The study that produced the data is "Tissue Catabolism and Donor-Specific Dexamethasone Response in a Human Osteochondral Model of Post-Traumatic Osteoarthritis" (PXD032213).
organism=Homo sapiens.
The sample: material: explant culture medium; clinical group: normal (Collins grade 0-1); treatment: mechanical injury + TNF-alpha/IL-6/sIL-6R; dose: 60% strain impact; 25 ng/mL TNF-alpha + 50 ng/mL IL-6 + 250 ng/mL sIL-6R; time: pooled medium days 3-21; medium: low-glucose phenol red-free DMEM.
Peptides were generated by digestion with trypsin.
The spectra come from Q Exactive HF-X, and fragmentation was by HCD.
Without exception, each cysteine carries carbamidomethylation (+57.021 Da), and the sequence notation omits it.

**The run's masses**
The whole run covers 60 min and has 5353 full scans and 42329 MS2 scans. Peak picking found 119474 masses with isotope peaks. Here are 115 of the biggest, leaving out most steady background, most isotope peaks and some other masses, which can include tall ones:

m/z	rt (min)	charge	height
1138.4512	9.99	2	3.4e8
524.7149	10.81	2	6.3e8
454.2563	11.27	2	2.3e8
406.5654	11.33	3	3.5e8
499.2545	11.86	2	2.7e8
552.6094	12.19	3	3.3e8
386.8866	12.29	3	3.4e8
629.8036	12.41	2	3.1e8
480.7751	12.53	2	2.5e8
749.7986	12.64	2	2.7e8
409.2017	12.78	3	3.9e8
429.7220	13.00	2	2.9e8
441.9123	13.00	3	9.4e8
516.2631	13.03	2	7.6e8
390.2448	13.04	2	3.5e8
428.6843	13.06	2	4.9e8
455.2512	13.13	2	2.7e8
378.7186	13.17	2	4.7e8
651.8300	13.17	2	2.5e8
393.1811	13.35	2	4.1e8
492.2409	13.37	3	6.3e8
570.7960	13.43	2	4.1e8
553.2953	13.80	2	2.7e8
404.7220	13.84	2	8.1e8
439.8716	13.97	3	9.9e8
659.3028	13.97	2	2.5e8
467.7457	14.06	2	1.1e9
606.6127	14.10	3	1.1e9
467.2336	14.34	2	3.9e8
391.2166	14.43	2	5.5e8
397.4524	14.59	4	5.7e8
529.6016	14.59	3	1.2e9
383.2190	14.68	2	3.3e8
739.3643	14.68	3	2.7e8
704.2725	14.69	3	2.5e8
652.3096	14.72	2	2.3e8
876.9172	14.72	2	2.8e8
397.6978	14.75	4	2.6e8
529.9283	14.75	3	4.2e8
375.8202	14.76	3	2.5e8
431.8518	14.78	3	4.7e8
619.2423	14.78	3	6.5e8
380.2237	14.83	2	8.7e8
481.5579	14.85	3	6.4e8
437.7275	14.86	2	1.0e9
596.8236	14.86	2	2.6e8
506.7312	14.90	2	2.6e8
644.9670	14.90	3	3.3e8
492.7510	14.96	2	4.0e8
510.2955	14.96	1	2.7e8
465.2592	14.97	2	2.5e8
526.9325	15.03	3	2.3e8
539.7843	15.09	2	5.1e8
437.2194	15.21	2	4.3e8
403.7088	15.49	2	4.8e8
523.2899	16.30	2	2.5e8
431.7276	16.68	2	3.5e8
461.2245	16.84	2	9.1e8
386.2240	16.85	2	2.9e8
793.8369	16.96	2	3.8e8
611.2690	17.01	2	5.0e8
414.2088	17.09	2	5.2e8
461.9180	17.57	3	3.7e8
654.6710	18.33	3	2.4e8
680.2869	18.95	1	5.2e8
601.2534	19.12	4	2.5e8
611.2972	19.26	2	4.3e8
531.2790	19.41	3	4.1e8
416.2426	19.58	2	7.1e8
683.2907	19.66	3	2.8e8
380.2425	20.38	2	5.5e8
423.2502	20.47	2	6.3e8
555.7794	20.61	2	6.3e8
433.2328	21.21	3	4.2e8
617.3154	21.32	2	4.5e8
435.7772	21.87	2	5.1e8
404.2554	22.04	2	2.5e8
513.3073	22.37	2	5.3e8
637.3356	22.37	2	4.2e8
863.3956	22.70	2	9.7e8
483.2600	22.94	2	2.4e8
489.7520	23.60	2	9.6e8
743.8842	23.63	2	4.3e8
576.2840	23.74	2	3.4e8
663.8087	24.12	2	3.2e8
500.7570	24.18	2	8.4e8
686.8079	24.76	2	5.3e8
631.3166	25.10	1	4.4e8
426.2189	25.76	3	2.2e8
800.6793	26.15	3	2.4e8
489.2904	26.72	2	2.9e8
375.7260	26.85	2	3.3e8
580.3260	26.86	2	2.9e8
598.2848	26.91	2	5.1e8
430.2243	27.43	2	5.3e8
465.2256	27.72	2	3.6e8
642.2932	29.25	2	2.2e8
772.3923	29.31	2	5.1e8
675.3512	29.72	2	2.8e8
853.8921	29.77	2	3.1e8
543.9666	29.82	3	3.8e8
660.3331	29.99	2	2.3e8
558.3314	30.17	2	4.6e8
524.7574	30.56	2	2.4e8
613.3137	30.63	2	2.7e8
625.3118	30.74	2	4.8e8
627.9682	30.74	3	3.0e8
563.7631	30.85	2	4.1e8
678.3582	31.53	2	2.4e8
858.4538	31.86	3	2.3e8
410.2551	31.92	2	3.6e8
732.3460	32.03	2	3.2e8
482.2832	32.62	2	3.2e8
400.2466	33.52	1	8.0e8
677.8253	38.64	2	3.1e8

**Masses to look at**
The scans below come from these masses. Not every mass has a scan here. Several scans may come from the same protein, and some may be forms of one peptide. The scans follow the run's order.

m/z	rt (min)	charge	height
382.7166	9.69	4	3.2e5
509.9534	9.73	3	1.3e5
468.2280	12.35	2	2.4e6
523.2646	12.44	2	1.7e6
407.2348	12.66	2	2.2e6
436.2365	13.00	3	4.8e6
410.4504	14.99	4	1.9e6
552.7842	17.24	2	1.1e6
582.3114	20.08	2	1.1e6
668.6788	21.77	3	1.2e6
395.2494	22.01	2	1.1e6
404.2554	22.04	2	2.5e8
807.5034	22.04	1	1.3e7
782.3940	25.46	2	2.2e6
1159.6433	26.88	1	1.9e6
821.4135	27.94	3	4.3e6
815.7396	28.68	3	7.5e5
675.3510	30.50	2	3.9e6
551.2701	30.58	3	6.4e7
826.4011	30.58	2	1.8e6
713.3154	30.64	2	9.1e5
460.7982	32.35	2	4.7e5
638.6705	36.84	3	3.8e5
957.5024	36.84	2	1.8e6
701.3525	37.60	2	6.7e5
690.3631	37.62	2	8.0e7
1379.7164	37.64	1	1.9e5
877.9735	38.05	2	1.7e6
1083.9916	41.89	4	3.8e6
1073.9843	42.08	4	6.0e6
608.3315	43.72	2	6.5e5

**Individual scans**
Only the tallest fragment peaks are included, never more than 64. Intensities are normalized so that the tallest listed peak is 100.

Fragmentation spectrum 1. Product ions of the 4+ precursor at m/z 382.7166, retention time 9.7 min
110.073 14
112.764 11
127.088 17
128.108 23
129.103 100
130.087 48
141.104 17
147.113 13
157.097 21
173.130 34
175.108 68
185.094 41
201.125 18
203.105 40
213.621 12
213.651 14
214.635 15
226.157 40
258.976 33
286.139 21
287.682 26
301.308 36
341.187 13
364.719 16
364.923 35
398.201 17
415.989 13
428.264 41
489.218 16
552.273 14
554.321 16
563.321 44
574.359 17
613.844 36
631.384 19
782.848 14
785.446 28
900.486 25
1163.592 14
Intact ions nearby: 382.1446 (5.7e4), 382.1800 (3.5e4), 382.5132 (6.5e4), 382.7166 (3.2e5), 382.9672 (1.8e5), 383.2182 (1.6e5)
Leading candidate: VTTTPKN(deam)GPGPTKTK
Probability: 95%
Peak annotations:
110.073 14 n/a
112.764 11 n/a
127.088 17 n/a
128.108 23 n/a
129.103 100 y1-H2O
130.087 48 y1-NH3
141.104 17 n/a
147.113 13 y1
157.097 21 n/a
173.130 34 a2
175.108 68 n/a
185.094 41 n/a
201.125 18 b2
203.105 40 n/a
213.621 12 n/a
213.651 14 n/a
214.635 15 n/a
226.157 40 n/a
258.976 33 n/a
286.139 21 n/a
287.682 26 y5 2+
301.308 36 n/a
341.187 13 n/a
364.719 16 y7 2+
364.923 35 n/a
398.201 17 n/a
415.989 13 n/a
428.264 41 n/a
489.218 16 n/a
552.273 14 n/a
554.321 16 y11-H2O 2+
563.321 44 y11 2+
574.359 17 y5
613.844 36 y12 2+
631.384 19 y6
782.848 14 n/a
785.446 28 y8
900.486 25 y9
1163.592 14 n/a

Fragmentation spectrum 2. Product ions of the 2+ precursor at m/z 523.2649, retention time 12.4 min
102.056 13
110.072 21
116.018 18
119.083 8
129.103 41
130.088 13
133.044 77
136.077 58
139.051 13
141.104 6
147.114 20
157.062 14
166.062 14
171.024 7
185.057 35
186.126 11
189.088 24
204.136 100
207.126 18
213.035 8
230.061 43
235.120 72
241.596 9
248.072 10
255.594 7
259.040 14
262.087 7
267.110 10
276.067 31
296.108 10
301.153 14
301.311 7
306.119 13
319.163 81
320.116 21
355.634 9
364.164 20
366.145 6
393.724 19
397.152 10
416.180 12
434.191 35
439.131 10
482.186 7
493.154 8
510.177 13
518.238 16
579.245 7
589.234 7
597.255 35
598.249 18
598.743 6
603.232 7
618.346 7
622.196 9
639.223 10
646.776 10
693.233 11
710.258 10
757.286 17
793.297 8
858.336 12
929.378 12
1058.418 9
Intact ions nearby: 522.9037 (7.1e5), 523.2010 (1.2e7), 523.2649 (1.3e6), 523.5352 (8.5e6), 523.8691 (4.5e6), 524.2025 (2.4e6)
Leading candidate: GDSPASSKPIS
Probability: 50%
Peak annotations:
102.056 13 n/a
110.072 21 n/a
116.018 18 n/a
119.083 8 n/a
129.103 41 n/a
130.088 13 n/a
133.044 77 n/a
136.077 58 n/a
139.051 13 n/a
141.104 6 n/a
147.114 20 n/a
157.062 14 n/a
166.062 14 n/a
171.024 7 n/a
185.057 35 n/a
186.126 11 n/a
189.088 24 n/a
204.136 100 n/a
207.126 18 n/a
213.035 8 n/a
230.061 43 n/a
235.120 72 n/a
241.596 9 n/a
248.072 10 n/a
255.594 7 n/a
259.040 14 n/a
262.087 7 n/a
267.110 10 n/a
276.067 31 n/a
296.108 10 n/a
301.153 14 n/a
301.311 7 n/a
306.119 13 n/a
319.163 81 n/a
320.116 21 n/a
355.634 9 n/a
364.164 20 n/a
366.145 6 n/a
393.724 19 y8 2+
397.152 10 n/a
416.180 12 n/a
434.191 35 n/a
439.131 10 n/a
482.186 7 n/a
493.154 8 n/a
510.177 13 n/a
518.238 16 n/a
579.245 7 n/a
589.234 7 n/a
597.255 35 n/a
598.249 18 n/a
598.743 6 n/a
603.232 7 n/a
618.346 7 y6
622.196 9 n/a
639.223 10 n/a
646.776 10 n/a
693.233 11 n/a
710.258 10 n/a
757.286 17 n/a
793.297 8 n/a
858.336 12 n/a
929.378 12 n/a
1058.418 9 n/a

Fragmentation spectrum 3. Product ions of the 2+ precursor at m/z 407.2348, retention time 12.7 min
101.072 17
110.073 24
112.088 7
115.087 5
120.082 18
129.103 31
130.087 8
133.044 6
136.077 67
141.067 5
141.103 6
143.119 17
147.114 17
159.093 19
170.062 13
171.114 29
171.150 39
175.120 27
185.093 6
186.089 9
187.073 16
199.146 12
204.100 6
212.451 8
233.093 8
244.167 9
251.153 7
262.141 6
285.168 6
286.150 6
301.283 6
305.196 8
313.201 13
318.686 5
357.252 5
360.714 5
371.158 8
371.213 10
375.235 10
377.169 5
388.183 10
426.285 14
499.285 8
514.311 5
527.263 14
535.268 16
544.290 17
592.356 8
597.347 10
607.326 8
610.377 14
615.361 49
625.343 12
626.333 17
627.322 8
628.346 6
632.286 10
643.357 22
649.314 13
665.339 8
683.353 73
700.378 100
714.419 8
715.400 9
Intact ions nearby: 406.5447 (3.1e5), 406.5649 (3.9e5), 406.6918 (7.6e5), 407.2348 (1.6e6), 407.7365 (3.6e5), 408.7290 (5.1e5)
Leading candidate: LGVRPSQG
Probability: 99%
Peak annotations:
101.072 17 immonium Q
110.073 24 n/a
112.088 7 immonium R-NH3
115.087 5 n/a
120.082 18 n/a
129.103 31 n/a
130.087 8 n/a
133.044 6 n/a
136.077 67 n/a
141.067 5 n/a
141.103 6 n/a
143.119 17 a2
147.114 17 n/a
159.093 19 n/a
170.062 13 n/a
171.114 29 b2
171.150 39 n/a
175.120 27 n/a
185.093 6 n/a
186.089 9 y2-H2O
187.073 16 y2-NH3
199.146 12 n/a
204.100 6 y2
212.451 8 n/a
233.093 8 n/a
244.167 9 n/a
251.153 7 n/a
262.141 6 n/a
285.168 6 n/a
286.150 6 n/a
301.283 6 n/a
305.196 8 n/a
313.201 13 int. GVR
318.686 5 n/a
357.252 5 n/a
360.714 5 b7-H2O 2+
371.158 8 y4-NH3
371.213 10 n/a
375.235 10 n/a
377.169 5 n/a
388.183 10 y4
426.285 14 b4
499.285 8 n/a
514.311 5 n/a
527.263 14 y5-NH3
535.268 16 n/a
544.290 17 y5
592.356 8 b6-H2O
597.347 10 n/a
607.326 8 n/a
610.377 14 b6
615.361 49 n/a
625.343 12 y6-H2O
626.333 17 y6-NH3
627.322 8 n/a
628.346 6 n/a
632.286 10 n/a
643.357 22 y6
649.314 13 n/a
665.339 8 n/a
683.353 73 y7-NH3
700.378 100 y7
714.419 8 n/a
715.400 9 n/a

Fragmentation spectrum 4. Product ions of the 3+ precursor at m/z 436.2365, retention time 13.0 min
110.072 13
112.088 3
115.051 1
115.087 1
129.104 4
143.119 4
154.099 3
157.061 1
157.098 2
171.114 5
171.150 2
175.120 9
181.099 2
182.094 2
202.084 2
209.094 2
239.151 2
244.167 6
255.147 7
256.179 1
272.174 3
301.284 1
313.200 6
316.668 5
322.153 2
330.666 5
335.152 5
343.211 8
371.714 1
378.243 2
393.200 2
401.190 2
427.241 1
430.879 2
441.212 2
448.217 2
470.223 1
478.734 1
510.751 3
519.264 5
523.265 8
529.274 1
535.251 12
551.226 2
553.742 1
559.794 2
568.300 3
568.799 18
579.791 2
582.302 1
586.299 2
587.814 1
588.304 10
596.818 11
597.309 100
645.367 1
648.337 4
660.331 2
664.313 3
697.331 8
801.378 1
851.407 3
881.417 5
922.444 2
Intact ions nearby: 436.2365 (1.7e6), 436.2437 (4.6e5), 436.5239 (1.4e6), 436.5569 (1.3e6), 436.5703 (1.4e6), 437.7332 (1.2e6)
Leading candidate: not identified

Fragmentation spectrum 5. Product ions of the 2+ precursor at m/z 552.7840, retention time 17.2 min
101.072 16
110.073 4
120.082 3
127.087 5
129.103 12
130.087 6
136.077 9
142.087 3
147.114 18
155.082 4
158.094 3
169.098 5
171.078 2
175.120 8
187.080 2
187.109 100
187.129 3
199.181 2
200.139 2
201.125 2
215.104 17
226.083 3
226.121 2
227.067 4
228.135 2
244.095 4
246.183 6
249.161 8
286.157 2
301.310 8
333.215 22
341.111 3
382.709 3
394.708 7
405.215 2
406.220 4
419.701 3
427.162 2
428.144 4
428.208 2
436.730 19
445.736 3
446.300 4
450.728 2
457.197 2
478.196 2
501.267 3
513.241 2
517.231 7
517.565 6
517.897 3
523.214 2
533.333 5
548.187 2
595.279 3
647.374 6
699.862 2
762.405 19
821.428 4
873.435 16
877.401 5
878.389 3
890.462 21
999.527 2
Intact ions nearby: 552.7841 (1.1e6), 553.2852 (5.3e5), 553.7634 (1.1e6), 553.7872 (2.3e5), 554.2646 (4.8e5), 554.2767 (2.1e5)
Leading candidate: DVQDNSISVK
Probability: 99%
Peak annotations:
101.072 16 immonium Q
110.073 4 n/a
120.082 3 n/a
127.087 5 n/a
129.103 12 y1-H2O
130.087 6 y1-NH3
136.077 9 n/a
142.087 3 n/a
147.114 18 y1
155.082 4 n/a
158.094 3 n/a
169.098 5 n/a
171.078 2 n/a
175.120 8 n/a
187.080 2 n/a
187.109 100 a2
187.129 3 n/a
199.181 2 n/a
200.139 2 int. VQ-CO
201.125 2 int. SI
215.104 17 b2
226.083 3 n/a
226.121 2 n/a
227.067 4 n/a
228.135 2 int. VQ
244.095 4 int. QD
246.183 6 y2
249.161 8 n/a
286.157 2 n/a
301.310 8 n/a
333.215 22 y3
341.111 3 n/a
382.709 3 n/a
394.708 7 n/a
405.215 2 n/a
406.220 4 n/a
419.701 3 n/a
427.162 2 n/a
428.144 4 n/a
428.208 2 n/a
436.730 19 y8-H2O 2+
445.736 3 y8 2+
446.300 4 y4
450.728 2 n/a
457.197 2 n/a
478.196 2 n/a
501.267 3 n/a
513.241 2 n/a
517.231 7 n/a
517.565 6 n/a
517.897 3 n/a
523.214 2 n/a
533.333 5 y5
548.187 2 n/a
595.279 3 n/a
647.374 6 y6
699.862 2 n/a
762.405 19 y7
821.428 4 n/a
873.435 16 y8-NH3
877.401 5 n/a
878.389 3 n/a
890.462 21 y8
999.527 2 n/a

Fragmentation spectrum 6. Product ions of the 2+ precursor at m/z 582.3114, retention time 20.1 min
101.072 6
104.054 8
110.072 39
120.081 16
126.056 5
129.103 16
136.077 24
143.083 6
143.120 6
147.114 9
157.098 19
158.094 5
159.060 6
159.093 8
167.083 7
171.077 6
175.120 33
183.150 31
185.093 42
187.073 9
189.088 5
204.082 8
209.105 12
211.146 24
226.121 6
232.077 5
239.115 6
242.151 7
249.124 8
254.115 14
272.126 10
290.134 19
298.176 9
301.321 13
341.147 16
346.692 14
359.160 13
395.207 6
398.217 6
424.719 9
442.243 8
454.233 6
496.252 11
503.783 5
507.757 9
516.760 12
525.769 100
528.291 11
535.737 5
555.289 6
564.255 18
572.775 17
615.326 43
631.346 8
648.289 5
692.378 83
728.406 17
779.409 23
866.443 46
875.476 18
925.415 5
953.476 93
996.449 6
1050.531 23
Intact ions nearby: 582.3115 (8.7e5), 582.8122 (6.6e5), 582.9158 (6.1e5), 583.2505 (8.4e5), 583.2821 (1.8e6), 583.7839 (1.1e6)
Leading candidate: LPSSSPVTGYR
Probability: 99%
Peak annotations:
101.072 6 n/a
104.054 8 n/a
110.072 39 n/a
120.081 16 n/a
126.056 5 n/a
129.103 16 n/a
136.077 24 immonium Y
143.083 6 n/a
143.120 6 n/a
147.114 9 n/a
157.098 19 int. PS-CO
158.094 5 y1-NH3
159.060 6 n/a
159.093 8 n/a
167.083 7 int. PS-H2O
171.077 6 n/a
175.120 33 y1
183.150 31 a2
185.093 42 int. PS
187.073 9 n/a
189.088 5 n/a
204.082 8 n/a
209.105 12 n/a
211.146 24 b2
226.121 6 n/a
232.077 5 n/a
239.115 6 n/a
242.151 7 n/a
249.124 8 n/a
254.115 14 int. PSS-H2O
272.126 10 int. PSS
290.134 19 n/a
298.176 9 b3
301.321 13 n/a
341.147 16 n/a
346.692 14 y6 2+
359.160 13 int. PSSS
395.207 6 y3
398.217 6 n/a
424.719 9 y8-H2O 2+
442.243 8 n/a
454.233 6 b5-H2O
496.252 11 y4
503.783 5 n/a
507.757 9 n/a
516.760 12 y10-H2O 2+
525.769 100 y10 2+
528.291 11 n/a
535.737 5 n/a
555.289 6 n/a
564.255 18 n/a
572.775 17 n/a
615.326 43 n/a
631.346 8 n/a
648.289 5 n/a
692.378 83 y6
728.406 17 n/a
779.409 23 y7
866.443 46 y8
875.476 18 n/a
925.415 5 n/a
953.476 93 y9
996.449 6 n/a
1050.531 23 y10

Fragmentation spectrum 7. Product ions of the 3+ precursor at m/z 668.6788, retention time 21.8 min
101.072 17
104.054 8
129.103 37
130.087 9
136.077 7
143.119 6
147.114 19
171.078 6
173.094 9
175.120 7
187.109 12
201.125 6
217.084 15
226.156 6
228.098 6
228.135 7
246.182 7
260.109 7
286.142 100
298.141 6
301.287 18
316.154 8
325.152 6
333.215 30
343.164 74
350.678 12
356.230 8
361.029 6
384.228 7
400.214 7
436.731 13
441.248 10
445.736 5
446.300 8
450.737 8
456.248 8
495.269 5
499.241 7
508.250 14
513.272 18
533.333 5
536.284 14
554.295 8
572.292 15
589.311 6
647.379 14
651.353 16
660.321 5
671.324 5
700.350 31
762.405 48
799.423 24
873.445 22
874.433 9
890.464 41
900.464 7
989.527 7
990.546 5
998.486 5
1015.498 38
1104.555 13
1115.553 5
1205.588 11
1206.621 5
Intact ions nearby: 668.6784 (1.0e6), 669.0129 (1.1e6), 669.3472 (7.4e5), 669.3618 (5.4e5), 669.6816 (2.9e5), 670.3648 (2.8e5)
Against scan 5, the neutral mass is about 899.46 Da heavier. The peaks in common include scan 5's y2, y3, y4, y5, y6, y7, y8 and y8 2+.
Leading candidate: KPSQMQVTDVQDNSISVK
Probability: 99%
Peak annotations:
101.072 17 immonium Q
104.054 8 immonium M
129.103 37 y1-H2O
130.087 9 y1-NH3
136.077 7 n/a
143.119 6 n/a
147.114 19 y1
171.078 6 n/a
173.094 9 n/a
175.120 7 n/a
187.109 12 int. SV
201.125 6 int. VT
217.084 15 int. TD
226.156 6 b2
228.098 6 n/a
228.135 7 int. QV
246.182 7 y2
260.109 7 int. QM
286.142 100 n/a
298.141 6 int. VTD-H2O
301.287 18 n/a
316.154 8 int. VTD
325.152 6 n/a
333.215 30 y3
343.164 74 int. DVQ
350.678 12 b6 2+
356.230 8 n/a
361.029 6 n/a
384.228 7 n/a
400.214 7 b7 2+
436.731 13 y8-H2O 2+
441.248 10 b4
445.736 5 y8 2+
446.300 8 y4
450.737 8 b8 2+
456.248 8 n/a
495.269 5 y9 2+
499.241 7 b9-H2O 2+
508.250 14 b9 2+
513.272 18 n/a
533.333 5 y5
536.284 14 n/a
554.295 8 n/a
572.292 15 b5
589.311 6 n/a
647.379 14 y6
651.353 16 n/a
660.321 5 n/a
671.324 5 int. PSQMQV
700.350 31 b6
762.405 48 y7
799.423 24 b7
873.445 22 y8-NH3
874.433 9 n/a
890.464 41 y8
900.464 7 b8
989.527 7 y9
990.546 5 n/a
998.486 5 n/a
1015.498 38 b9
1104.555 13 y10
1115.553 5 n/a
1205.588 11 n/a
1206.621 5 n/a

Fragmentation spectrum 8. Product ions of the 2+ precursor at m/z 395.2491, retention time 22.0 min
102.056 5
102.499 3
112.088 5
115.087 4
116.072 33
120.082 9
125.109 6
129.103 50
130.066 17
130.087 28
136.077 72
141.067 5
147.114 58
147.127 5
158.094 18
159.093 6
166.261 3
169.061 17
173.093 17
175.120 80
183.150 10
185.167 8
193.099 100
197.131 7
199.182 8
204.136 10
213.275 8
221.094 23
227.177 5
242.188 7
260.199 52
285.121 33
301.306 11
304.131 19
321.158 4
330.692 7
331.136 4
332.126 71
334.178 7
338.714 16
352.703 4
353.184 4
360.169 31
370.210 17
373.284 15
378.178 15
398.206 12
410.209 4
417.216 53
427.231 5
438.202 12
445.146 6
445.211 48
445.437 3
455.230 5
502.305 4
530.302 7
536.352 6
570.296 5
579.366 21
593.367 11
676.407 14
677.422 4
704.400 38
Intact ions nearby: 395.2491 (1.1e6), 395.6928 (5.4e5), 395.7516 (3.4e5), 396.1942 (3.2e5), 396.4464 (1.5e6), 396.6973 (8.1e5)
Leading candidate: IT(-h2o)GYIIK
Probability: 90%
Peak annotations:
102.056 5 n/a
102.499 3 n/a
112.088 5 n/a
115.087 4 n/a
116.072 33 n/a
120.082 9 n/a
125.109 6 n/a
129.103 50 y1-H2O
130.066 17 n/a
130.087 28 y1-NH3
136.077 72 immonium Y
141.067 5 n/a
147.114 58 y1
147.127 5 n/a
158.094 18 n/a
159.093 6 n/a
166.261 3 n/a
169.061 17 n/a
173.093 17 n/a
175.120 80 n/a
183.150 10 n/a
185.167 8 n/a
193.099 100 n/a
197.131 7 b2
199.182 8 n/a
204.136 10 n/a
213.275 8 n/a
221.094 23 n/a
227.177 5 n/a
242.188 7 y2-H2O
260.199 52 y2
285.121 33 n/a
301.306 11 n/a
304.131 19 int. T(-h2o)GY
321.158 4 n/a
330.692 7 n/a
331.136 4 n/a
332.126 71 n/a
334.178 7 int. GYI
338.714 16 n/a
352.703 4 n/a
353.184 4 n/a
360.169 31 n/a
370.210 17 n/a
373.284 15 y3
378.178 15 n/a
398.206 12 n/a
410.209 4 n/a
417.216 53 b4
427.231 5 n/a
438.202 12 n/a
445.146 6 n/a
445.211 48 n/a
445.437 3 n/a
455.230 5 n/a
502.305 4 a5
530.302 7 b5
536.352 6 y4
570.296 5 n/a
579.366 21 n/a
593.367 11 y5
676.407 14 y6
677.422 4 n/a
704.400 38 n/a

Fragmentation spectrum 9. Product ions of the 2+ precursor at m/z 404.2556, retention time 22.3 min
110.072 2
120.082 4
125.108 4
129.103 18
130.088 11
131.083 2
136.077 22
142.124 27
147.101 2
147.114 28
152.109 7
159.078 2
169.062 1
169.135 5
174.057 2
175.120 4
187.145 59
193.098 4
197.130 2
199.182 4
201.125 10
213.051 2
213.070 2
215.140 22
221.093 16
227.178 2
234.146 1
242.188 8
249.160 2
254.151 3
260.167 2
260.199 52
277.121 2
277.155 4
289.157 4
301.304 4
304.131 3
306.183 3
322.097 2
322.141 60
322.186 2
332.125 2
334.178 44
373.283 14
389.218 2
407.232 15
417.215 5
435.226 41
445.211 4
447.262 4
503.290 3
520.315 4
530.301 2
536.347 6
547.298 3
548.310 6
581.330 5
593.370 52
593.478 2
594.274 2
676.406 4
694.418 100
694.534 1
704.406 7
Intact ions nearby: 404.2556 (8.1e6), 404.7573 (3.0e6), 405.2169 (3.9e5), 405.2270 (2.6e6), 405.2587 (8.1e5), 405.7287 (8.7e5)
Relative to scan 8, this peptide measures about 18.01 Da heavier. Recurring here: that scan's y1, y2, y3, y4 and y5. Moved by the same mass: scan 8's b2 to 215.140, b4 to 435.226, b5 to 548.310, y6 to 694.418.
Leading candidate: ITGYIIK
Probability: 99%
Peak annotations:
110.072 2 n/a
120.082 4 n/a
125.108 4 n/a
129.103 18 y1-H2O
130.088 11 y1-NH3
131.083 2 int. TG-CO
136.077 22 immonium Y
142.124 27 n/a
147.101 2 n/a
147.114 28 y1
152.109 7 n/a
159.078 2 int. TG
169.062 1 n/a
169.135 5 n/a
174.057 2 n/a
175.120 4 n/a
187.145 59 a2
193.098 4 int. GY-CO
197.130 2 b2-H2O
199.182 4 int. II-CO
201.125 10 n/a
213.051 2 n/a
213.070 2 n/a
215.140 22 b2
221.093 16 int. GY
227.178 2 int. II
234.146 1 n/a
242.188 8 y2-H2O
249.160 2 int. YI-CO
254.151 3 b3-H2O
260.167 2 y4-NH3 2+
260.199 52 y2
277.121 2 n/a
277.155 4 int. YI
289.157 4 n/a
301.304 4 n/a
304.131 3 int. TGY-H2O
306.183 3 n/a
322.097 2 n/a
322.141 60 int. TGY
322.186 2 n/a
332.125 2 n/a
334.178 44 int. GYI
373.283 14 y3
389.218 2 n/a
407.232 15 a4
417.215 5 b4-H2O
435.226 41 b4
445.211 4 n/a
447.262 4 int. GYII
503.290 3 n/a
520.315 4 a5
530.301 2 b5-H2O
536.347 6 y4
547.298 3 n/a
548.310 6 b5
581.330 5 n/a
593.370 52 y5
593.478 2 n/a
594.274 2 n/a
676.406 4 y6-H2O
694.418 100 y6
694.534 1 n/a
704.406 7 n/a

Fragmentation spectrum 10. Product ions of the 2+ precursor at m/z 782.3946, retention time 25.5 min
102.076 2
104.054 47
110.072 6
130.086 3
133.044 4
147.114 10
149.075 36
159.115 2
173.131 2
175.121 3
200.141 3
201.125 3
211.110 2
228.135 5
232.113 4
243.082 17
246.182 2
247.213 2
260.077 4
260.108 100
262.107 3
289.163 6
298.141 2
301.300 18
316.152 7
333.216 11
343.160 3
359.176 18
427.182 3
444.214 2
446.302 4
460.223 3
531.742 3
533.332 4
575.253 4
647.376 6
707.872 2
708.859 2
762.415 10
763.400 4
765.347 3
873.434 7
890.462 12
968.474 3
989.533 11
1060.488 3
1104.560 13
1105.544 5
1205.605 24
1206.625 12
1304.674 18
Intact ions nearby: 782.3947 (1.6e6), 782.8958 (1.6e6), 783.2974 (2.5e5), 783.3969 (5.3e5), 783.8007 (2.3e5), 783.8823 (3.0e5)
Compared with scan 7, this peptide measures about 440.24 Da lighter. The peaks in common include scan 7's y2, y3, y4, y5, y6, y8, y9 and y10. Shifted by that mass: scan 7's b6 to 260.108 (b2 here), b7 to 359.176 (b3 here), b8 to 460.223 (b4 here), b9 to 575.253 (b5 here).
Leading candidate: MQVTDVQDNSISVK
Probability: 99%
Peak annotations:
102.076 2 n/a
104.054 47 immonium M
110.072 6 n/a
130.086 3 y1-NH3
133.044 4 n/a
147.114 10 y1
149.075 36 n/a
159.115 2 n/a
173.131 2 int. VT-CO
175.121 3 n/a
200.141 3 int. QV-CO
201.125 3 int. VT
211.110 2 n/a
228.135 5 int. QV
232.113 4 a2
243.082 17 b2-NH3
246.182 2 y2
247.213 2 n/a
260.077 4 n/a
260.108 100 b2
262.107 3 n/a
289.163 6 n/a
298.141 2 int. VTD-H2O
301.300 18 n/a
316.152 7 int. VTD
333.216 11 y3
343.160 3 int. DVQ
359.176 18 b3
427.182 3 n/a
444.214 2 int. QVTD
446.302 4 y4
460.223 3 b4
531.742 3 n/a
533.332 4 y5
575.253 4 b5
647.376 6 y6
707.872 2 y13-H2O 2+
708.859 2 n/a
762.415 10 n/a
763.400 4 n/a
765.347 3 n/a
873.434 7 y8-NH3
890.462 12 y8
968.474 3 n/a
989.533 11 y9
1060.488 3 n/a
1104.560 13 y10
1105.544 5 n/a
1205.605 24 y11
1206.625 12 n/a
1304.674 18 y12

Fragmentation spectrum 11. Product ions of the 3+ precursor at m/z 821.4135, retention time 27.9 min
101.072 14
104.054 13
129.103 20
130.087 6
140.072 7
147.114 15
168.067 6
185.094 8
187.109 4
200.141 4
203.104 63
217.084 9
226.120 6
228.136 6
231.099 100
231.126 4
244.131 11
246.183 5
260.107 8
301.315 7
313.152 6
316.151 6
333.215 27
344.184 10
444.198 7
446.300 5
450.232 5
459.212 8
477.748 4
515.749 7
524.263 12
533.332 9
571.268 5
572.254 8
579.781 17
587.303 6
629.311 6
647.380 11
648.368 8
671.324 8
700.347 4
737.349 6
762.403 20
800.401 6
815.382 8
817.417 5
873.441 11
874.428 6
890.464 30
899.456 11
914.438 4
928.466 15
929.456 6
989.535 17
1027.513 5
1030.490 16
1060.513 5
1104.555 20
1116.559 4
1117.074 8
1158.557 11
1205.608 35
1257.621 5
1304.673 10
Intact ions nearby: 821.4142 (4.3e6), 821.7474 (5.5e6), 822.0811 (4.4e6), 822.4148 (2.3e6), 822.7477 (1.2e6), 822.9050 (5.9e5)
Relative to scan 7, the neutral mass is about 458.20 Da heavier. Shared peaks include scan 7's y3, y4, y5, y6, y7, y8, y9 and y10. Moved by the same mass, divided by the ion's charge: that scan's b4 to 899.456 (b8 here), b5 to 1030.490 (b9 here), b6 to 1158.557 (b10 here), b6 2+ to 579.781 (b10 2+ here), b7 to 1257.621 (b11 here).
Leading candidate: TEIDKPSQMQVTDVQDNSISVK
Probability: 99%
Peak annotations:
101.072 14 immonium Q
104.054 13 immonium M
129.103 20 y1-H2O
130.087 6 y1-NH3
140.072 7 n/a
147.114 15 y1
168.067 6 n/a
185.094 8 int. PS
187.109 4 int. SV
200.141 4 int. QV-CO
203.104 63 a2
217.084 9 int. TD
226.120 6 n/a
228.136 6 int. QV
231.099 100 b2
231.126 4 n/a
244.131 11 int. DK
246.183 5 y2
260.107 8 int. QM
301.315 7 n/a
313.152 6 int. PSQ
316.151 6 int. VTD
333.215 27 y3
344.184 10 b3
444.198 7 n/a
446.300 5 y4
450.232 5 b8 2+
459.212 8 b4
477.748 4 n/a
515.749 7 b9 2+
524.263 12 n/a
533.332 9 y5
571.268 5 b10-NH3 2+
572.254 8 int. PSQMQ
579.781 17 b10 2+
587.303 6 b5
629.311 6 b11 2+
647.380 11 y6
648.368 8 n/a
671.324 8 b12-NH3 2+
700.347 4 n/a
737.349 6 b13 2+
762.403 20 y7
800.401 6 n/a
815.382 8 n/a
817.417 5 n/a
873.441 11 y8-NH3
874.428 6 n/a
890.464 30 y8
899.456 11 b8
914.438 4 n/a
928.466 15 n/a
929.456 6 y17-H2O 2+
989.535 17 y9
1027.513 5 n/a
1030.490 16 b9
1060.513 5 n/a
1104.555 20 y10
1116.559 4 y20 2+
1117.074 8 n/a
1158.557 11 b10
1205.608 35 y11
1257.621 5 b11
1304.673 10 y12

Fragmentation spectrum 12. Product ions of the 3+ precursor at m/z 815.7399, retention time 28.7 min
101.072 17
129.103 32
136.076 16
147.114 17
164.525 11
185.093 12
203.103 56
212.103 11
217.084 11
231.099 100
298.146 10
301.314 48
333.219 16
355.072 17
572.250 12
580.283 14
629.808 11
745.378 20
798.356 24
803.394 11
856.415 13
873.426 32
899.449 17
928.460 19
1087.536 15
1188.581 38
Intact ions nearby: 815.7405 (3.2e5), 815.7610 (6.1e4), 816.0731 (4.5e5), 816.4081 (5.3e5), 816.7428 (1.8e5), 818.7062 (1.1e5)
Leading candidate: TEIDKPSQMQVTDVQDN(-nh3)SISVK
Probability: 35%
Peak annotations:
101.072 17 immonium Q
129.103 32 y1-H2O
136.076 16 n/a
147.114 17 y1
164.525 11 n/a
185.093 12 int. PS
203.103 56 a2
212.103 11 n/a
217.084 11 int. TD
231.099 100 b2
298.146 10 n/a
301.314 48 n/a
333.219 16 y3
355.072 17 n/a
572.250 12 int. PSQMQ
580.283 14 n/a
629.808 11 n/a
745.378 20 y7
798.356 24 n/a
803.394 11 n/a
856.415 13 y8-NH3
873.426 32 y8
899.449 17 b8
928.460 19 n/a
1087.536 15 y10
1188.581 38 y11

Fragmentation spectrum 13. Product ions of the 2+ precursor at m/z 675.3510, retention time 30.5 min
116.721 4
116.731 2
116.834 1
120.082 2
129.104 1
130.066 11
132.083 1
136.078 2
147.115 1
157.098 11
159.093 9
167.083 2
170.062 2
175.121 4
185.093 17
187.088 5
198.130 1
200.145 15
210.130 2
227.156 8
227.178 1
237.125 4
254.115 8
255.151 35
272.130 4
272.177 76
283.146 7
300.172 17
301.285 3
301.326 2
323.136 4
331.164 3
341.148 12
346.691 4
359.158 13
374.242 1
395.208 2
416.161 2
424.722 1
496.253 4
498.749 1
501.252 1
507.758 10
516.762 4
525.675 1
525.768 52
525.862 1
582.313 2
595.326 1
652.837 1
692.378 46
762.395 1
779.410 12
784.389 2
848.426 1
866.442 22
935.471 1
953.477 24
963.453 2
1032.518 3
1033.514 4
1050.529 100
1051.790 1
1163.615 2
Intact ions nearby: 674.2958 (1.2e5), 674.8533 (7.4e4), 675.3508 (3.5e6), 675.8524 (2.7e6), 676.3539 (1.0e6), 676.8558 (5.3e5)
Relative to scan 6, the neutral mass is about 186.08 Da heavier. Shared peaks include that scan's y4, y6, y6 2+, y7, y8, y9, y10 and y10 2+.
Leading candidate: WLPSSSPVTGYR
Probability: 99%
Peak annotations:
116.721 4 n/a
116.731 2 n/a
116.834 1 n/a
120.082 2 n/a
129.104 1 n/a
130.066 11 n/a
132.083 1 n/a
136.078 2 immonium Y
147.115 1 n/a
157.098 11 int. PS-CO
159.093 9 immonium W
167.083 2 int. PS-H2O
170.062 2 n/a
175.121 4 y1
185.093 17 int. PS
187.088 5 n/a
198.130 1 n/a
200.145 15 n/a
210.130 2 n/a
227.156 8 n/a
227.178 1 n/a
237.125 4 n/a
254.115 8 n/a
255.151 35 n/a
272.130 4 n/a
272.177 76 a2
283.146 7 n/a
300.172 17 b2
301.285 3 n/a
301.326 2 n/a
323.136 4 n/a
331.164 3 n/a
341.148 12 n/a
346.691 4 y6 2+
359.158 13 int. PSSS
374.242 1 n/a
395.208 2 y3
416.161 2 n/a
424.722 1 y8-H2O 2+
496.253 4 y4
498.749 1 n/a
501.252 1 n/a
507.758 10 n/a
516.762 4 y10-H2O 2+
525.675 1 n/a
525.768 52 y10 2+
525.862 1 n/a
582.313 2 y11 2+
595.326 1 y5
652.837 1 n/a
692.378 46 y6
762.395 1 n/a
779.410 12 y7
784.389 2 n/a
848.426 1 y8-H2O
866.442 22 y8
935.471 1 y9-H2O
953.477 24 y9
963.453 2 n/a
1032.518 3 y10-H2O
1033.514 4 y10-H2O isotope
1050.529 100 y10
1051.790 1 n/a
1163.615 2 y11

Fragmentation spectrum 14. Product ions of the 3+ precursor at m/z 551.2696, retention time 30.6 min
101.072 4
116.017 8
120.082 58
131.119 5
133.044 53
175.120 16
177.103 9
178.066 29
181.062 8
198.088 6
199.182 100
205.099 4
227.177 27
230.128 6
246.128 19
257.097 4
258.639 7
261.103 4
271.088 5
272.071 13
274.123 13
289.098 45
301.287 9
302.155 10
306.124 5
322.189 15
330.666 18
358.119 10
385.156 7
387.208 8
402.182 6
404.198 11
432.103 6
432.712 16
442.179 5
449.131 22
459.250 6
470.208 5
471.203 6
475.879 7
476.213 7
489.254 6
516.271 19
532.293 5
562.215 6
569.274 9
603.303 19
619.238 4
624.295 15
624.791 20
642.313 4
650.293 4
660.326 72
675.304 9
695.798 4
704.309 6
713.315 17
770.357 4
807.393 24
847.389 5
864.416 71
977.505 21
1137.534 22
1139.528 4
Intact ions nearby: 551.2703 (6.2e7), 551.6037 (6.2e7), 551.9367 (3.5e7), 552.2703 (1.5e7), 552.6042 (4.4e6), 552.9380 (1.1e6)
Leading candidate: LLCQCLGFGSGHFR
Probability: 99%
Peak annotations:
101.072 4 immonium Q
116.017 8 n/a
120.082 58 immonium F
131.119 5 n/a
133.044 53 immonium C(cam)
175.120 16 y1
177.103 9 int. GF-CO
178.066 29 n/a
181.062 8 n/a
198.088 6 n/a
199.182 100 a2
205.099 4 int. GF
227.177 27 b2
230.128 6 y3 2+
246.128 19 int. LC-CO
257.097 4 n/a
258.639 7 y4 2+
261.103 4 int. CQ-CO
271.088 5 n/a
272.071 13 n/a
274.123 13 int. LC
289.098 45 int. CQ
301.287 9 n/a
302.155 10 y5 2+
306.124 5 n/a
322.189 15 y2
330.666 18 y6 2+
358.119 10 n/a
385.156 7 n/a
387.208 8 b3
402.182 6 int. LCQ
404.198 11 y7 2+
432.103 6 n/a
432.712 16 y8 2+
442.179 5 n/a
449.131 22 int. CQC
459.250 6 y3
470.208 5 n/a
471.203 6 n/a
475.879 7 y12 3+
476.213 7 y12 3+ isotope
489.254 6 y9 2+
516.271 19 y4
532.293 5 n/a
562.215 6 int. LCQC
569.274 9 y10 2+
603.303 19 y5
619.238 4 n/a
624.295 15 y11-H2O 2+
624.791 20 y11-NH3 2+
642.313 4 y6-H2O
650.293 4 n/a
660.326 72 y6
675.304 9 b5
695.798 4 n/a
704.309 6 y12-H2O 2+
713.315 17 y12 2+
770.357 4 n/a
807.393 24 y7
847.389 5 y8-NH3
864.416 71 y8
977.505 21 y9
1137.534 22 y10
1139.528 4 n/a

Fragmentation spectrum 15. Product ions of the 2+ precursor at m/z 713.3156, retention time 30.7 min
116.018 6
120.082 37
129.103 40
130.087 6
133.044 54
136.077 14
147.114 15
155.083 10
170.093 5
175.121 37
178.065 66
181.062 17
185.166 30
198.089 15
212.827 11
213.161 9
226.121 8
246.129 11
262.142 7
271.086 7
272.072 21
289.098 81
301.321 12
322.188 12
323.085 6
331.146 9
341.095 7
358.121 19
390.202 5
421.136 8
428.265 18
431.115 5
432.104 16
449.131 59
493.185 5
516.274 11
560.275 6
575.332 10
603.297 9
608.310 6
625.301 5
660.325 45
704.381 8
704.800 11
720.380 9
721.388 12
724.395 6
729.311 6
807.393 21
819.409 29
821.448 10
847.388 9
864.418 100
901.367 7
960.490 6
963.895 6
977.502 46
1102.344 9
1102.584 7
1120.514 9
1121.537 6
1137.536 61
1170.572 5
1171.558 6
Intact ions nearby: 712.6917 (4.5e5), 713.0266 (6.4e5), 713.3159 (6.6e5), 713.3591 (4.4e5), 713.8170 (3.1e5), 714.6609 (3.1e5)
Relative to scan 14, the neutral mass is about 226.17 Da lighter. Shared peaks include scan 14's y2, y4, y5, y6, y7, y8, y9 and y10. Moved by the same mass: scan 14's b5 to 449.131 (b3 here).
Leading candidate: CQCLGFGSGHFR
Probability: 99%
Peak annotations:
116.018 6 n/a
120.082 37 immonium F
129.103 40 n/a
130.087 6 n/a
133.044 54 a1
136.077 14 n/a
147.114 15 n/a
155.083 10 n/a
170.093 5 n/a
175.121 37 y1
178.065 66 n/a
181.062 17 n/a
185.166 30 n/a
198.089 15 n/a
212.827 11 n/a
213.161 9 n/a
226.121 8 n/a
246.129 11 n/a
262.142 7 n/a
271.086 7 b2-H2O
272.072 21 b2-NH3
289.098 81 b2
301.321 12 n/a
322.188 12 y2
323.085 6 n/a
331.146 9 int. CLG
341.095 7 n/a
358.121 19 n/a
390.202 5 n/a
421.136 8 a3
428.265 18 n/a
431.115 5 b3-H2O
432.104 16 b3-NH3
449.131 59 b3
493.185 5 n/a
516.274 11 y4
560.275 6 n/a
575.332 10 n/a
603.297 9 y5
608.310 6 n/a
625.301 5 n/a
660.325 45 y6
704.381 8 n/a
704.800 11 precursor-NH3 2+
720.380 9 n/a
721.388 12 n/a
724.395 6 n/a
729.311 6 n/a
807.393 21 y7
819.409 29 n/a
821.448 10 n/a
847.388 9 y8-NH3
864.418 100 y8
901.367 7 n/a
960.490 6 n/a
963.895 6 n/a
977.502 46 y9
1102.344 9 n/a
1102.584 7 n/a
1120.514 9 y10-NH3
1121.537 6 n/a
1137.536 61 y10
1170.572 5 n/a
1171.558 6 n/a

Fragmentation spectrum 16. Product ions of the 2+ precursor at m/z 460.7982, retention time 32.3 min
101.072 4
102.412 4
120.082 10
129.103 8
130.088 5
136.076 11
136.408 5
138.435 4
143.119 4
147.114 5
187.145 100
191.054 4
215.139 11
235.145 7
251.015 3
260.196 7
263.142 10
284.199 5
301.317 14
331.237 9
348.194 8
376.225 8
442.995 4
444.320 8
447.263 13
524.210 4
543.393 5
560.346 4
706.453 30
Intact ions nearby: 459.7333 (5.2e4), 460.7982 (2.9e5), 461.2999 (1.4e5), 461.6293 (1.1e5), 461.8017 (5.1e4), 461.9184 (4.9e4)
Leading candidate: TIYVIALK
Probability: 99%
Peak annotations:
101.072 4 n/a
102.412 4 n/a
120.082 10 n/a
129.103 8 y1-H2O
130.088 5 y1-NH3
136.076 11 immonium Y
136.408 5 n/a
138.435 4 n/a
143.119 4 n/a
147.114 5 y1
187.145 100 a2
191.054 4 n/a
215.139 11 b2
235.145 7 int. YV-CO
251.015 3 n/a
260.196 7 y2
263.142 10 int. YV
284.199 5 int. VIA
301.317 14 n/a
331.237 9 y3
348.194 8 n/a
376.225 8 int. IYV
442.995 4 n/a
444.320 8 y4
447.263 13 int. YVIA
524.210 4 n/a
543.393 5 y5
560.346 4 n/a
706.453 30 y6

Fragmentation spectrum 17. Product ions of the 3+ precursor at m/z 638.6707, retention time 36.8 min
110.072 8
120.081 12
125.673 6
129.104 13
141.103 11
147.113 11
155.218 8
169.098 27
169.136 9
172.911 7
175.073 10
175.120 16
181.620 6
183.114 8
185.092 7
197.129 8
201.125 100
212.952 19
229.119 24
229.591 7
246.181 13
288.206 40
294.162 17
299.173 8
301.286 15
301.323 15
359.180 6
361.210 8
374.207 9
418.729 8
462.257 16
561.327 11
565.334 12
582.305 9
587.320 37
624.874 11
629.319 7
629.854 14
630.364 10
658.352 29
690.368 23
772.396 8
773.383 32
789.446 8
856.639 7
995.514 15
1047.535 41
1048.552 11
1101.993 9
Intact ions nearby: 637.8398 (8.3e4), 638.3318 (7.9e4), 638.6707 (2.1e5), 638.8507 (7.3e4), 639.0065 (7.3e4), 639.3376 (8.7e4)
Leading candidate: SSPVVIDASTAIDAPSN(deam)LR
Probability: 90%
Peak annotations:
110.072 8 n/a
120.081 12 n/a
125.673 6 n/a
129.104 13 n/a
141.103 11 n/a
147.113 11 n/a
155.218 8 n/a
169.098 27 n/a
169.136 9 n/a
172.911 7 n/a
175.073 10 b2
175.120 16 y1
181.620 6 n/a
183.114 8 n/a
185.092 7 n/a
197.129 8 n/a
201.125 100 n/a
212.952 19 n/a
229.119 24 n/a
229.591 7 n/a
246.181 13 n/a
288.206 40 y2
294.162 17 y5 2+
299.173 8 n/a
301.286 15 n/a
301.323 15 n/a
359.180 6 n/a
361.210 8 n/a
374.207 9 n/a
418.729 8 n/a
462.257 16 n/a
561.327 11 n/a
565.334 12 b6-H2O
582.305 9 n/a
587.320 37 y5
624.874 11 n/a
629.319 7 n/a
629.854 14 n/a
630.364 10 n/a
658.352 29 y6
690.368 23 n/a
772.396 8 y15 2+
773.383 32 y7
789.446 8 n/a
856.639 7 n/a
995.514 15 n/a
1047.535 41 n/a
1048.552 11 n/a
1101.993 9 n/a

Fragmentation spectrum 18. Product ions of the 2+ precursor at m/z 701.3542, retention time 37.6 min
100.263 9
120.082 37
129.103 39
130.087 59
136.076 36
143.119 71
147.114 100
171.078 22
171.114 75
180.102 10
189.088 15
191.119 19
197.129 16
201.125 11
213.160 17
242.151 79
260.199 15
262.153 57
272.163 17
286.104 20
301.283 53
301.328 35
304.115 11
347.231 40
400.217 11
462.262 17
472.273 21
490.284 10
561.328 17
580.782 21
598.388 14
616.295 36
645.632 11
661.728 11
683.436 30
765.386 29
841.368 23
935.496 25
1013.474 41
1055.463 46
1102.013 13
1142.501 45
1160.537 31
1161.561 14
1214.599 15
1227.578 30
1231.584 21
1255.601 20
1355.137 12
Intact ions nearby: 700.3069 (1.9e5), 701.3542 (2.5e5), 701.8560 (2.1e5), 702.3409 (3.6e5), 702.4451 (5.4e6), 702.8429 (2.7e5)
Leading candidate: GLAFTDVDVDSIK and a sodium ion in place of a proton (+21.982 Da), position not fixed by the fragments
Probability: 90%
Peak annotations:
100.263 9 n/a
120.082 37 immonium F
129.103 39 y1-H2O
130.087 59 y1-NH3
136.076 36 n/a
143.119 71 a2
147.114 100 y1
171.078 22 n/a
171.114 75 b2
180.102 10 n/a
189.088 15 n/a
191.119 19 n/a
197.129 16 n/a
201.125 11 int. SI
213.160 17 n/a
242.151 79 b3
260.199 15 y2
262.153 57 n/a
272.163 17 n/a
286.104 20 n/a
301.283 53 n/a
301.328 35 n/a
304.115 11 n/a
347.231 40 y3
400.217 11 n/a
462.262 17 y4
472.273 21 n/a
490.284 10 n/a
561.328 17 y5
580.782 21 y10 2+
598.388 14 n/a
616.295 36 y11 2+
645.632 11 n/a
661.728 11 n/a
683.436 30 n/a
765.386 29 n/a
841.368 23 b8
935.496 25 n/a
1013.474 41 y9
1055.463 46 b10
1102.013 13 n/a
1142.501 45 b11
1160.537 31 y10
1161.561 14 n/a
1214.599 15 n/a
1227.578 30 n/a
1231.584 21 y11
1255.601 20 b12
1355.137 12 n/a

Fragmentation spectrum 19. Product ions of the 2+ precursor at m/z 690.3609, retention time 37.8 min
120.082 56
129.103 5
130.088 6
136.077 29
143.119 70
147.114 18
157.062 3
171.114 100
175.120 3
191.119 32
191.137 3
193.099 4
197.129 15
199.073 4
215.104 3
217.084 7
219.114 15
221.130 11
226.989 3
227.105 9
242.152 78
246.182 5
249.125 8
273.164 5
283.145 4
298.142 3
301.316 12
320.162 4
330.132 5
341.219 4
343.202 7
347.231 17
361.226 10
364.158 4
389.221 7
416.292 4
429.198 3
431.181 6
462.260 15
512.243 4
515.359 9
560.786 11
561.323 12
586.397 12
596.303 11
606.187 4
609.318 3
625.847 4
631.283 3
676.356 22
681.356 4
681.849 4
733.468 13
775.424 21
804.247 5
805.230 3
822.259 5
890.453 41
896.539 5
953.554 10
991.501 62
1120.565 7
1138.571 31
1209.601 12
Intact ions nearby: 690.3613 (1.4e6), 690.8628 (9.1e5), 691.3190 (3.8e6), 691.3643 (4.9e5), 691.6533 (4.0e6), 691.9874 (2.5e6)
Against scan 18, this peptide measures about 21.99 Da lighter. The peaks in common include scan 18's b2, b3, y1, y3, y4 and y5. Moved by the same mass: that scan's y9 to 991.501, y10 to 1138.571, y11 to 1209.601.
Leading candidate: GLAFTDVDVDSIK
Probability: 99%
Peak annotations:
120.082 56 immonium F
129.103 5 y1-H2O
130.088 6 y1-NH3
136.077 29 n/a
143.119 70 a2
147.114 18 y1
157.062 3 n/a
171.114 100 b2
175.120 3 n/a
191.119 32 int. AF-CO
191.137 3 n/a
193.099 4 n/a
197.129 15 n/a
199.073 4 int. TD-H2O
215.104 3 int. DV
217.084 7 int. TD
219.114 15 int. AF
221.130 11 int. FT-CO
226.989 3 n/a
227.105 9 n/a
242.152 78 b3
246.182 5 n/a
249.125 8 int. FT
273.164 5 n/a
283.145 4 n/a
298.142 3 n/a
301.316 12 n/a
320.162 4 int. AFT
330.132 5 int. DVD
341.219 4 n/a
343.202 7 n/a
347.231 17 y3
361.226 10 a4
364.158 4 n/a
389.221 7 b4
416.292 4 n/a
429.198 3 int. DVDV
431.181 6 int. TDVD
462.260 15 y4
512.243 4 n/a
515.359 9 n/a
560.786 11 y10-H2O 2+
561.323 12 y5
586.397 12 n/a
596.303 11 y11-H2O 2+
606.187 4 n/a
609.318 3 n/a
625.847 4 n/a
631.283 3 n/a
676.356 22 y6
681.356 4 precursor-H2O 2+
681.849 4 precursor-NH3 2+
733.468 13 n/a
775.424 21 y7
804.247 5 n/a
805.230 3 n/a
822.259 5 n/a
890.453 41 y8
896.539 5 n/a
953.554 10 n/a
991.501 62 y9
1120.565 7 y10-H2O
1138.571 31 y10
1209.601 12 y11

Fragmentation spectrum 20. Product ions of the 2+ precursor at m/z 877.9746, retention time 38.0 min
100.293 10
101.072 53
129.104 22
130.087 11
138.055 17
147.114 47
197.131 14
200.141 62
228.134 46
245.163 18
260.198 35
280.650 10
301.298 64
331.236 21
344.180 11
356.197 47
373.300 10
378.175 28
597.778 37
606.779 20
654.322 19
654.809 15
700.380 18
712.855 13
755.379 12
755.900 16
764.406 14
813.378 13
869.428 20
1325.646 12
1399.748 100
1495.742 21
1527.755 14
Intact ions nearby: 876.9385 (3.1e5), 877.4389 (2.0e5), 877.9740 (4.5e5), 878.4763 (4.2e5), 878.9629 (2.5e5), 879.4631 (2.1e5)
Leading candidate: NLQPASEYTVSLVAIK, carrying a sodium ion in place of a proton (+21.982 Da) at an undetermined site
Probability: 40%
Peak annotations:
100.293 10 n/a
101.072 53 immonium Q
129.104 22 y1-H2O
130.087 11 y1-NH3
138.055 17 n/a
147.114 47 y1
197.131 14 n/a
200.141 62 a2
228.134 46 b2
245.163 18 n/a
260.198 35 y2
280.650 10 n/a
301.298 64 n/a
331.236 21 y3
344.180 11 n/a
356.197 47 b3
373.300 10 n/a
378.175 28 n/a
597.778 37 n/a
606.779 20 n/a
654.322 19 n/a
654.809 15 n/a
700.380 18 y13 2+
712.855 13 n/a
755.379 12 n/a
755.900 16 y14-NH3 2+
764.406 14 y14 2+
813.378 13 n/a
869.428 20 n/a
1325.646 12 b12
1399.748 100 y13
1495.742 21 b14
1527.755 14 n/a

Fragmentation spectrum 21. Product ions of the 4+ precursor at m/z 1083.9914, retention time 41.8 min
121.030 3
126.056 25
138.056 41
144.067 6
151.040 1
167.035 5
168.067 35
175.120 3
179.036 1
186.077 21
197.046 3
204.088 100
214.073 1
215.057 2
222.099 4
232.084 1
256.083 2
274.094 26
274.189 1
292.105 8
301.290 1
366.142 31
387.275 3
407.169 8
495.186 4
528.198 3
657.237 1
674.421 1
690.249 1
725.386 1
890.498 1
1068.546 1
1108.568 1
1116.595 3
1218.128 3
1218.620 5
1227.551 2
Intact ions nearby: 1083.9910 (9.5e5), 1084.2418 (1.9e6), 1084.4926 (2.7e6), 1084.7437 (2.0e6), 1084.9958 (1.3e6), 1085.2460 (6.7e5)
Leading candidate: LDAPTNLQFVNETDSTVLVR carrying about 2101 Da of N-glycan of unsettled composition
Probability: 90%
Peak annotations:
121.030 3 n/a
126.056 25 n/a
138.056 41 HexNAc fragment
144.067 6 HexNAc fragment
151.040 1 n/a
167.035 5 n/a
168.067 35 HexNAc-2H2O
175.120 3 y1
179.036 1 n/a
186.077 21 HexNAc-H2O
197.046 3 n/a
204.088 100 HexNAc
214.073 1 n/a
215.057 2 n/a
222.099 4 n/a
232.084 1 n/a
256.083 2 n/a
274.094 26 NeuAc-H2O
274.189 1 y2
292.105 8 NeuAc
301.290 1 n/a
366.142 31 HexHexNAc
387.275 3 y3
407.169 8 n/a
495.186 4 n/a
528.198 3 Hex2HexNAc
657.237 1 HexHexNAcNeuAc
674.421 1 y6
690.249 1 n/a
725.386 1 b7
890.498 1 y8
1068.546 1 n/a
1108.568 1 n/a
1116.595 3 Y0 2+
1218.128 3 Y1 2+
1218.620 5 Y1 2+ isotope
1227.551 2 n/a

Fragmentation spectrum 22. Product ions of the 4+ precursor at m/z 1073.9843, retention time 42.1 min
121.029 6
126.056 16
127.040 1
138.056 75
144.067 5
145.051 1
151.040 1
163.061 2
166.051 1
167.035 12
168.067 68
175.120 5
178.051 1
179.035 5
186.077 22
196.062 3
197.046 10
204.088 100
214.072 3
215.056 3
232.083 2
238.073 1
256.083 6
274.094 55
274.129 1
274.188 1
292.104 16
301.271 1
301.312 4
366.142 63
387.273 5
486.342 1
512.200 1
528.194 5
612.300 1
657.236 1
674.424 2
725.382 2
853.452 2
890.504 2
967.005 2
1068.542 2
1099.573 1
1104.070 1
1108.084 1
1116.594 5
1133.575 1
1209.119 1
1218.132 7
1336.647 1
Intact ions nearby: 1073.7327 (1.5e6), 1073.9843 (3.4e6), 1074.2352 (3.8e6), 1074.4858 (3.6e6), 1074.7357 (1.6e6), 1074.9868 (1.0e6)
Leading candidate: LDAPTNLQFVN(HexNAc4Hex5Fuc1NeuAc1)ETDSTVLVR via the M+1 peak
Probability: 90%
Peak annotations:
121.029 6 n/a
126.056 16 n/a
127.040 1 n/a
138.056 75 HexNAc fragment
144.067 5 HexNAc fragment
145.051 1 n/a
151.040 1 n/a
163.061 2 n/a
166.051 1 n/a
167.035 12 n/a
168.067 68 HexNAc-2H2O
175.120 5 y1
178.051 1 n/a
179.035 5 n/a
186.077 22 HexNAc-H2O
196.062 3 n/a
197.046 10 n/a
204.088 100 HexNAc
214.072 3 n/a
215.056 3 n/a
232.083 2 n/a
238.073 1 n/a
256.083 6 n/a
274.094 55 NeuAc-H2O
274.129 1 n/a
274.188 1 y2
292.104 16 NeuAc
301.271 1 n/a
301.312 4 n/a
366.142 63 HexHexNAc
387.273 5 y3
486.342 1 y4
512.200 1 HexHexNAcFuc
528.194 5 Hex2HexNAc
612.300 1 b6
657.236 1 HexHexNAcNeuAc
674.424 2 y6
725.382 2 b7
853.452 2 b8
890.504 2 y8
967.005 2 y17 2+
1068.542 2 n/a
1099.573 1 b10
1104.070 1 n/a
1108.084 1 n/a
1116.594 5 Y0 2+
1133.575 1 y10
1209.119 1 n/a
1218.132 7 Y1 2+
1336.647 1 n/a

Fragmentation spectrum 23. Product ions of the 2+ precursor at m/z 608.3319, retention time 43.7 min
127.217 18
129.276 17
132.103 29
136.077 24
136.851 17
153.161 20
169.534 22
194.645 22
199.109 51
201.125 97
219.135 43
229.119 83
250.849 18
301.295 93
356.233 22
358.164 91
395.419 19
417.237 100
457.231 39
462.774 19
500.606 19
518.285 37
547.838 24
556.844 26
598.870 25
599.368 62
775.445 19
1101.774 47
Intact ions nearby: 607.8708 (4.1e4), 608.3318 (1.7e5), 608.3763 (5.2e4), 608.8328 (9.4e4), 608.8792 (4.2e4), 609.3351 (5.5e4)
Leading candidate: DLEVVAATPTSL
Probability: 99%
Peak annotations:
127.217 18 n/a
129.276 17 n/a
132.103 29 y1
136.077 24 n/a
136.851 17 n/a
153.161 20 n/a
169.534 22 n/a
194.645 22 n/a
199.109 51 int. TP
201.125 97 a2
219.135 43 y2
229.119 83 b2
250.849 18 n/a
301.295 93 n/a
356.233 22 n/a
358.164 91 b3
395.419 19 n/a
417.237 100 y4
457.231 39 b4
462.774 19 n/a
500.606 19 n/a
518.285 37 y5
547.838 24 n/a
556.844 26 n/a
598.870 25 n/a
599.368 62 n/a
775.445 19 n/a
1101.774 47 n/a

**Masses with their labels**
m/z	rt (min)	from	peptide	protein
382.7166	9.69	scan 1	VTTTPKN(deam)GPGPTKTK	FN1
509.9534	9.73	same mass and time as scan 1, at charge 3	VTTTPKN(deam)GPGPTKTK	FN1
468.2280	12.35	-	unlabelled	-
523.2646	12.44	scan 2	GDSPASSKPIS (uncertain)	FN1, if the peptide is right
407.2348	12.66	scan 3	LGVRPSQG	FN1
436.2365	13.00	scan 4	unlabelled	-
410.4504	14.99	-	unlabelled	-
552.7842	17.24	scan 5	DVQDNSISVK	FN1
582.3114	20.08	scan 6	LPSSSPVTGYR	FN1
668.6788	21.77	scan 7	KPSQMQVTDVQDNSISVK	FN1
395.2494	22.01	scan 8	IT(-h2o)GYIIK	FN1
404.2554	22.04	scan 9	ITGYIIK	FN1
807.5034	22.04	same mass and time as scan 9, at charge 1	ITGYIIK	FN1
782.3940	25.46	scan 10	MQVTDVQDNSISVK	FN1
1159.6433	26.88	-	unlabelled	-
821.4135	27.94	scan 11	TEIDKPSQMQVTDVQDNSISVK	FN1
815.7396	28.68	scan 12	TEIDKPSQMQVTDVQDN(-nh3)SISVK (only a guess)	FN1, if the peptide is right
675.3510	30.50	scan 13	WLPSSSPVTGYR	FN1
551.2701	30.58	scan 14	LLCQCLGFGSGHFR	FN1
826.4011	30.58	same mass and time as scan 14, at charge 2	LLCQCLGFGSGHFR	FN1
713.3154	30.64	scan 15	CQCLGFGSGHFR	FN1
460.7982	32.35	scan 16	TIYVIALK	FN1
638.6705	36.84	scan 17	SSPVVIDASTAIDAPSN(deam)LR	FN1
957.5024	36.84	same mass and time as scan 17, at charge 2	SSPVVIDASTAIDAPSN(deam)LR	FN1
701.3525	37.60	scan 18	GLAFTDVDVDSIK, carrying a sodium ion in place of a proton (+21.982 Da) at an undetermined site	FN1
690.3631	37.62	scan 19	GLAFTDVDVDSIK	FN1
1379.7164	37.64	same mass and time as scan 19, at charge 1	GLAFTDVDVDSIK	FN1
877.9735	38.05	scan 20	NLQPASEYTVSLVAIK with a sodium ion in place of a proton (+21.982 Da); the site is not settled (only a guess)	FN1, if the peptide is right
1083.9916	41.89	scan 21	LDAPTNLQFVNETDSTVLVR plus an N-glycan near 2101 Da; its composition is open	FN1
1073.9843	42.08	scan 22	LDAPTNLQFVN(HexNAc4Hex5Fuc1NeuAc1)ETDSTVLVR via the M+1 peak	FN1
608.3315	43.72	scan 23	DLEVVAATPTSL	FN1

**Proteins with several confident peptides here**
- Scans 1, 3, 5, 6, 7, 8, 9, 10, 11, 13, 14, 15, 16, 17, 18, 19, 21, 22 and 23: 16 peptides of Fibronectin (FN1, P02751). These scans cover residues 997-1016, 1117-1124, 1544-1555, 1631-1679, 1728-1740, 1983-2001, 2021-2027, 2061-2068 and 2322-2335 of its 2477 residues. Scans 2, 12 and 20 may belong here too.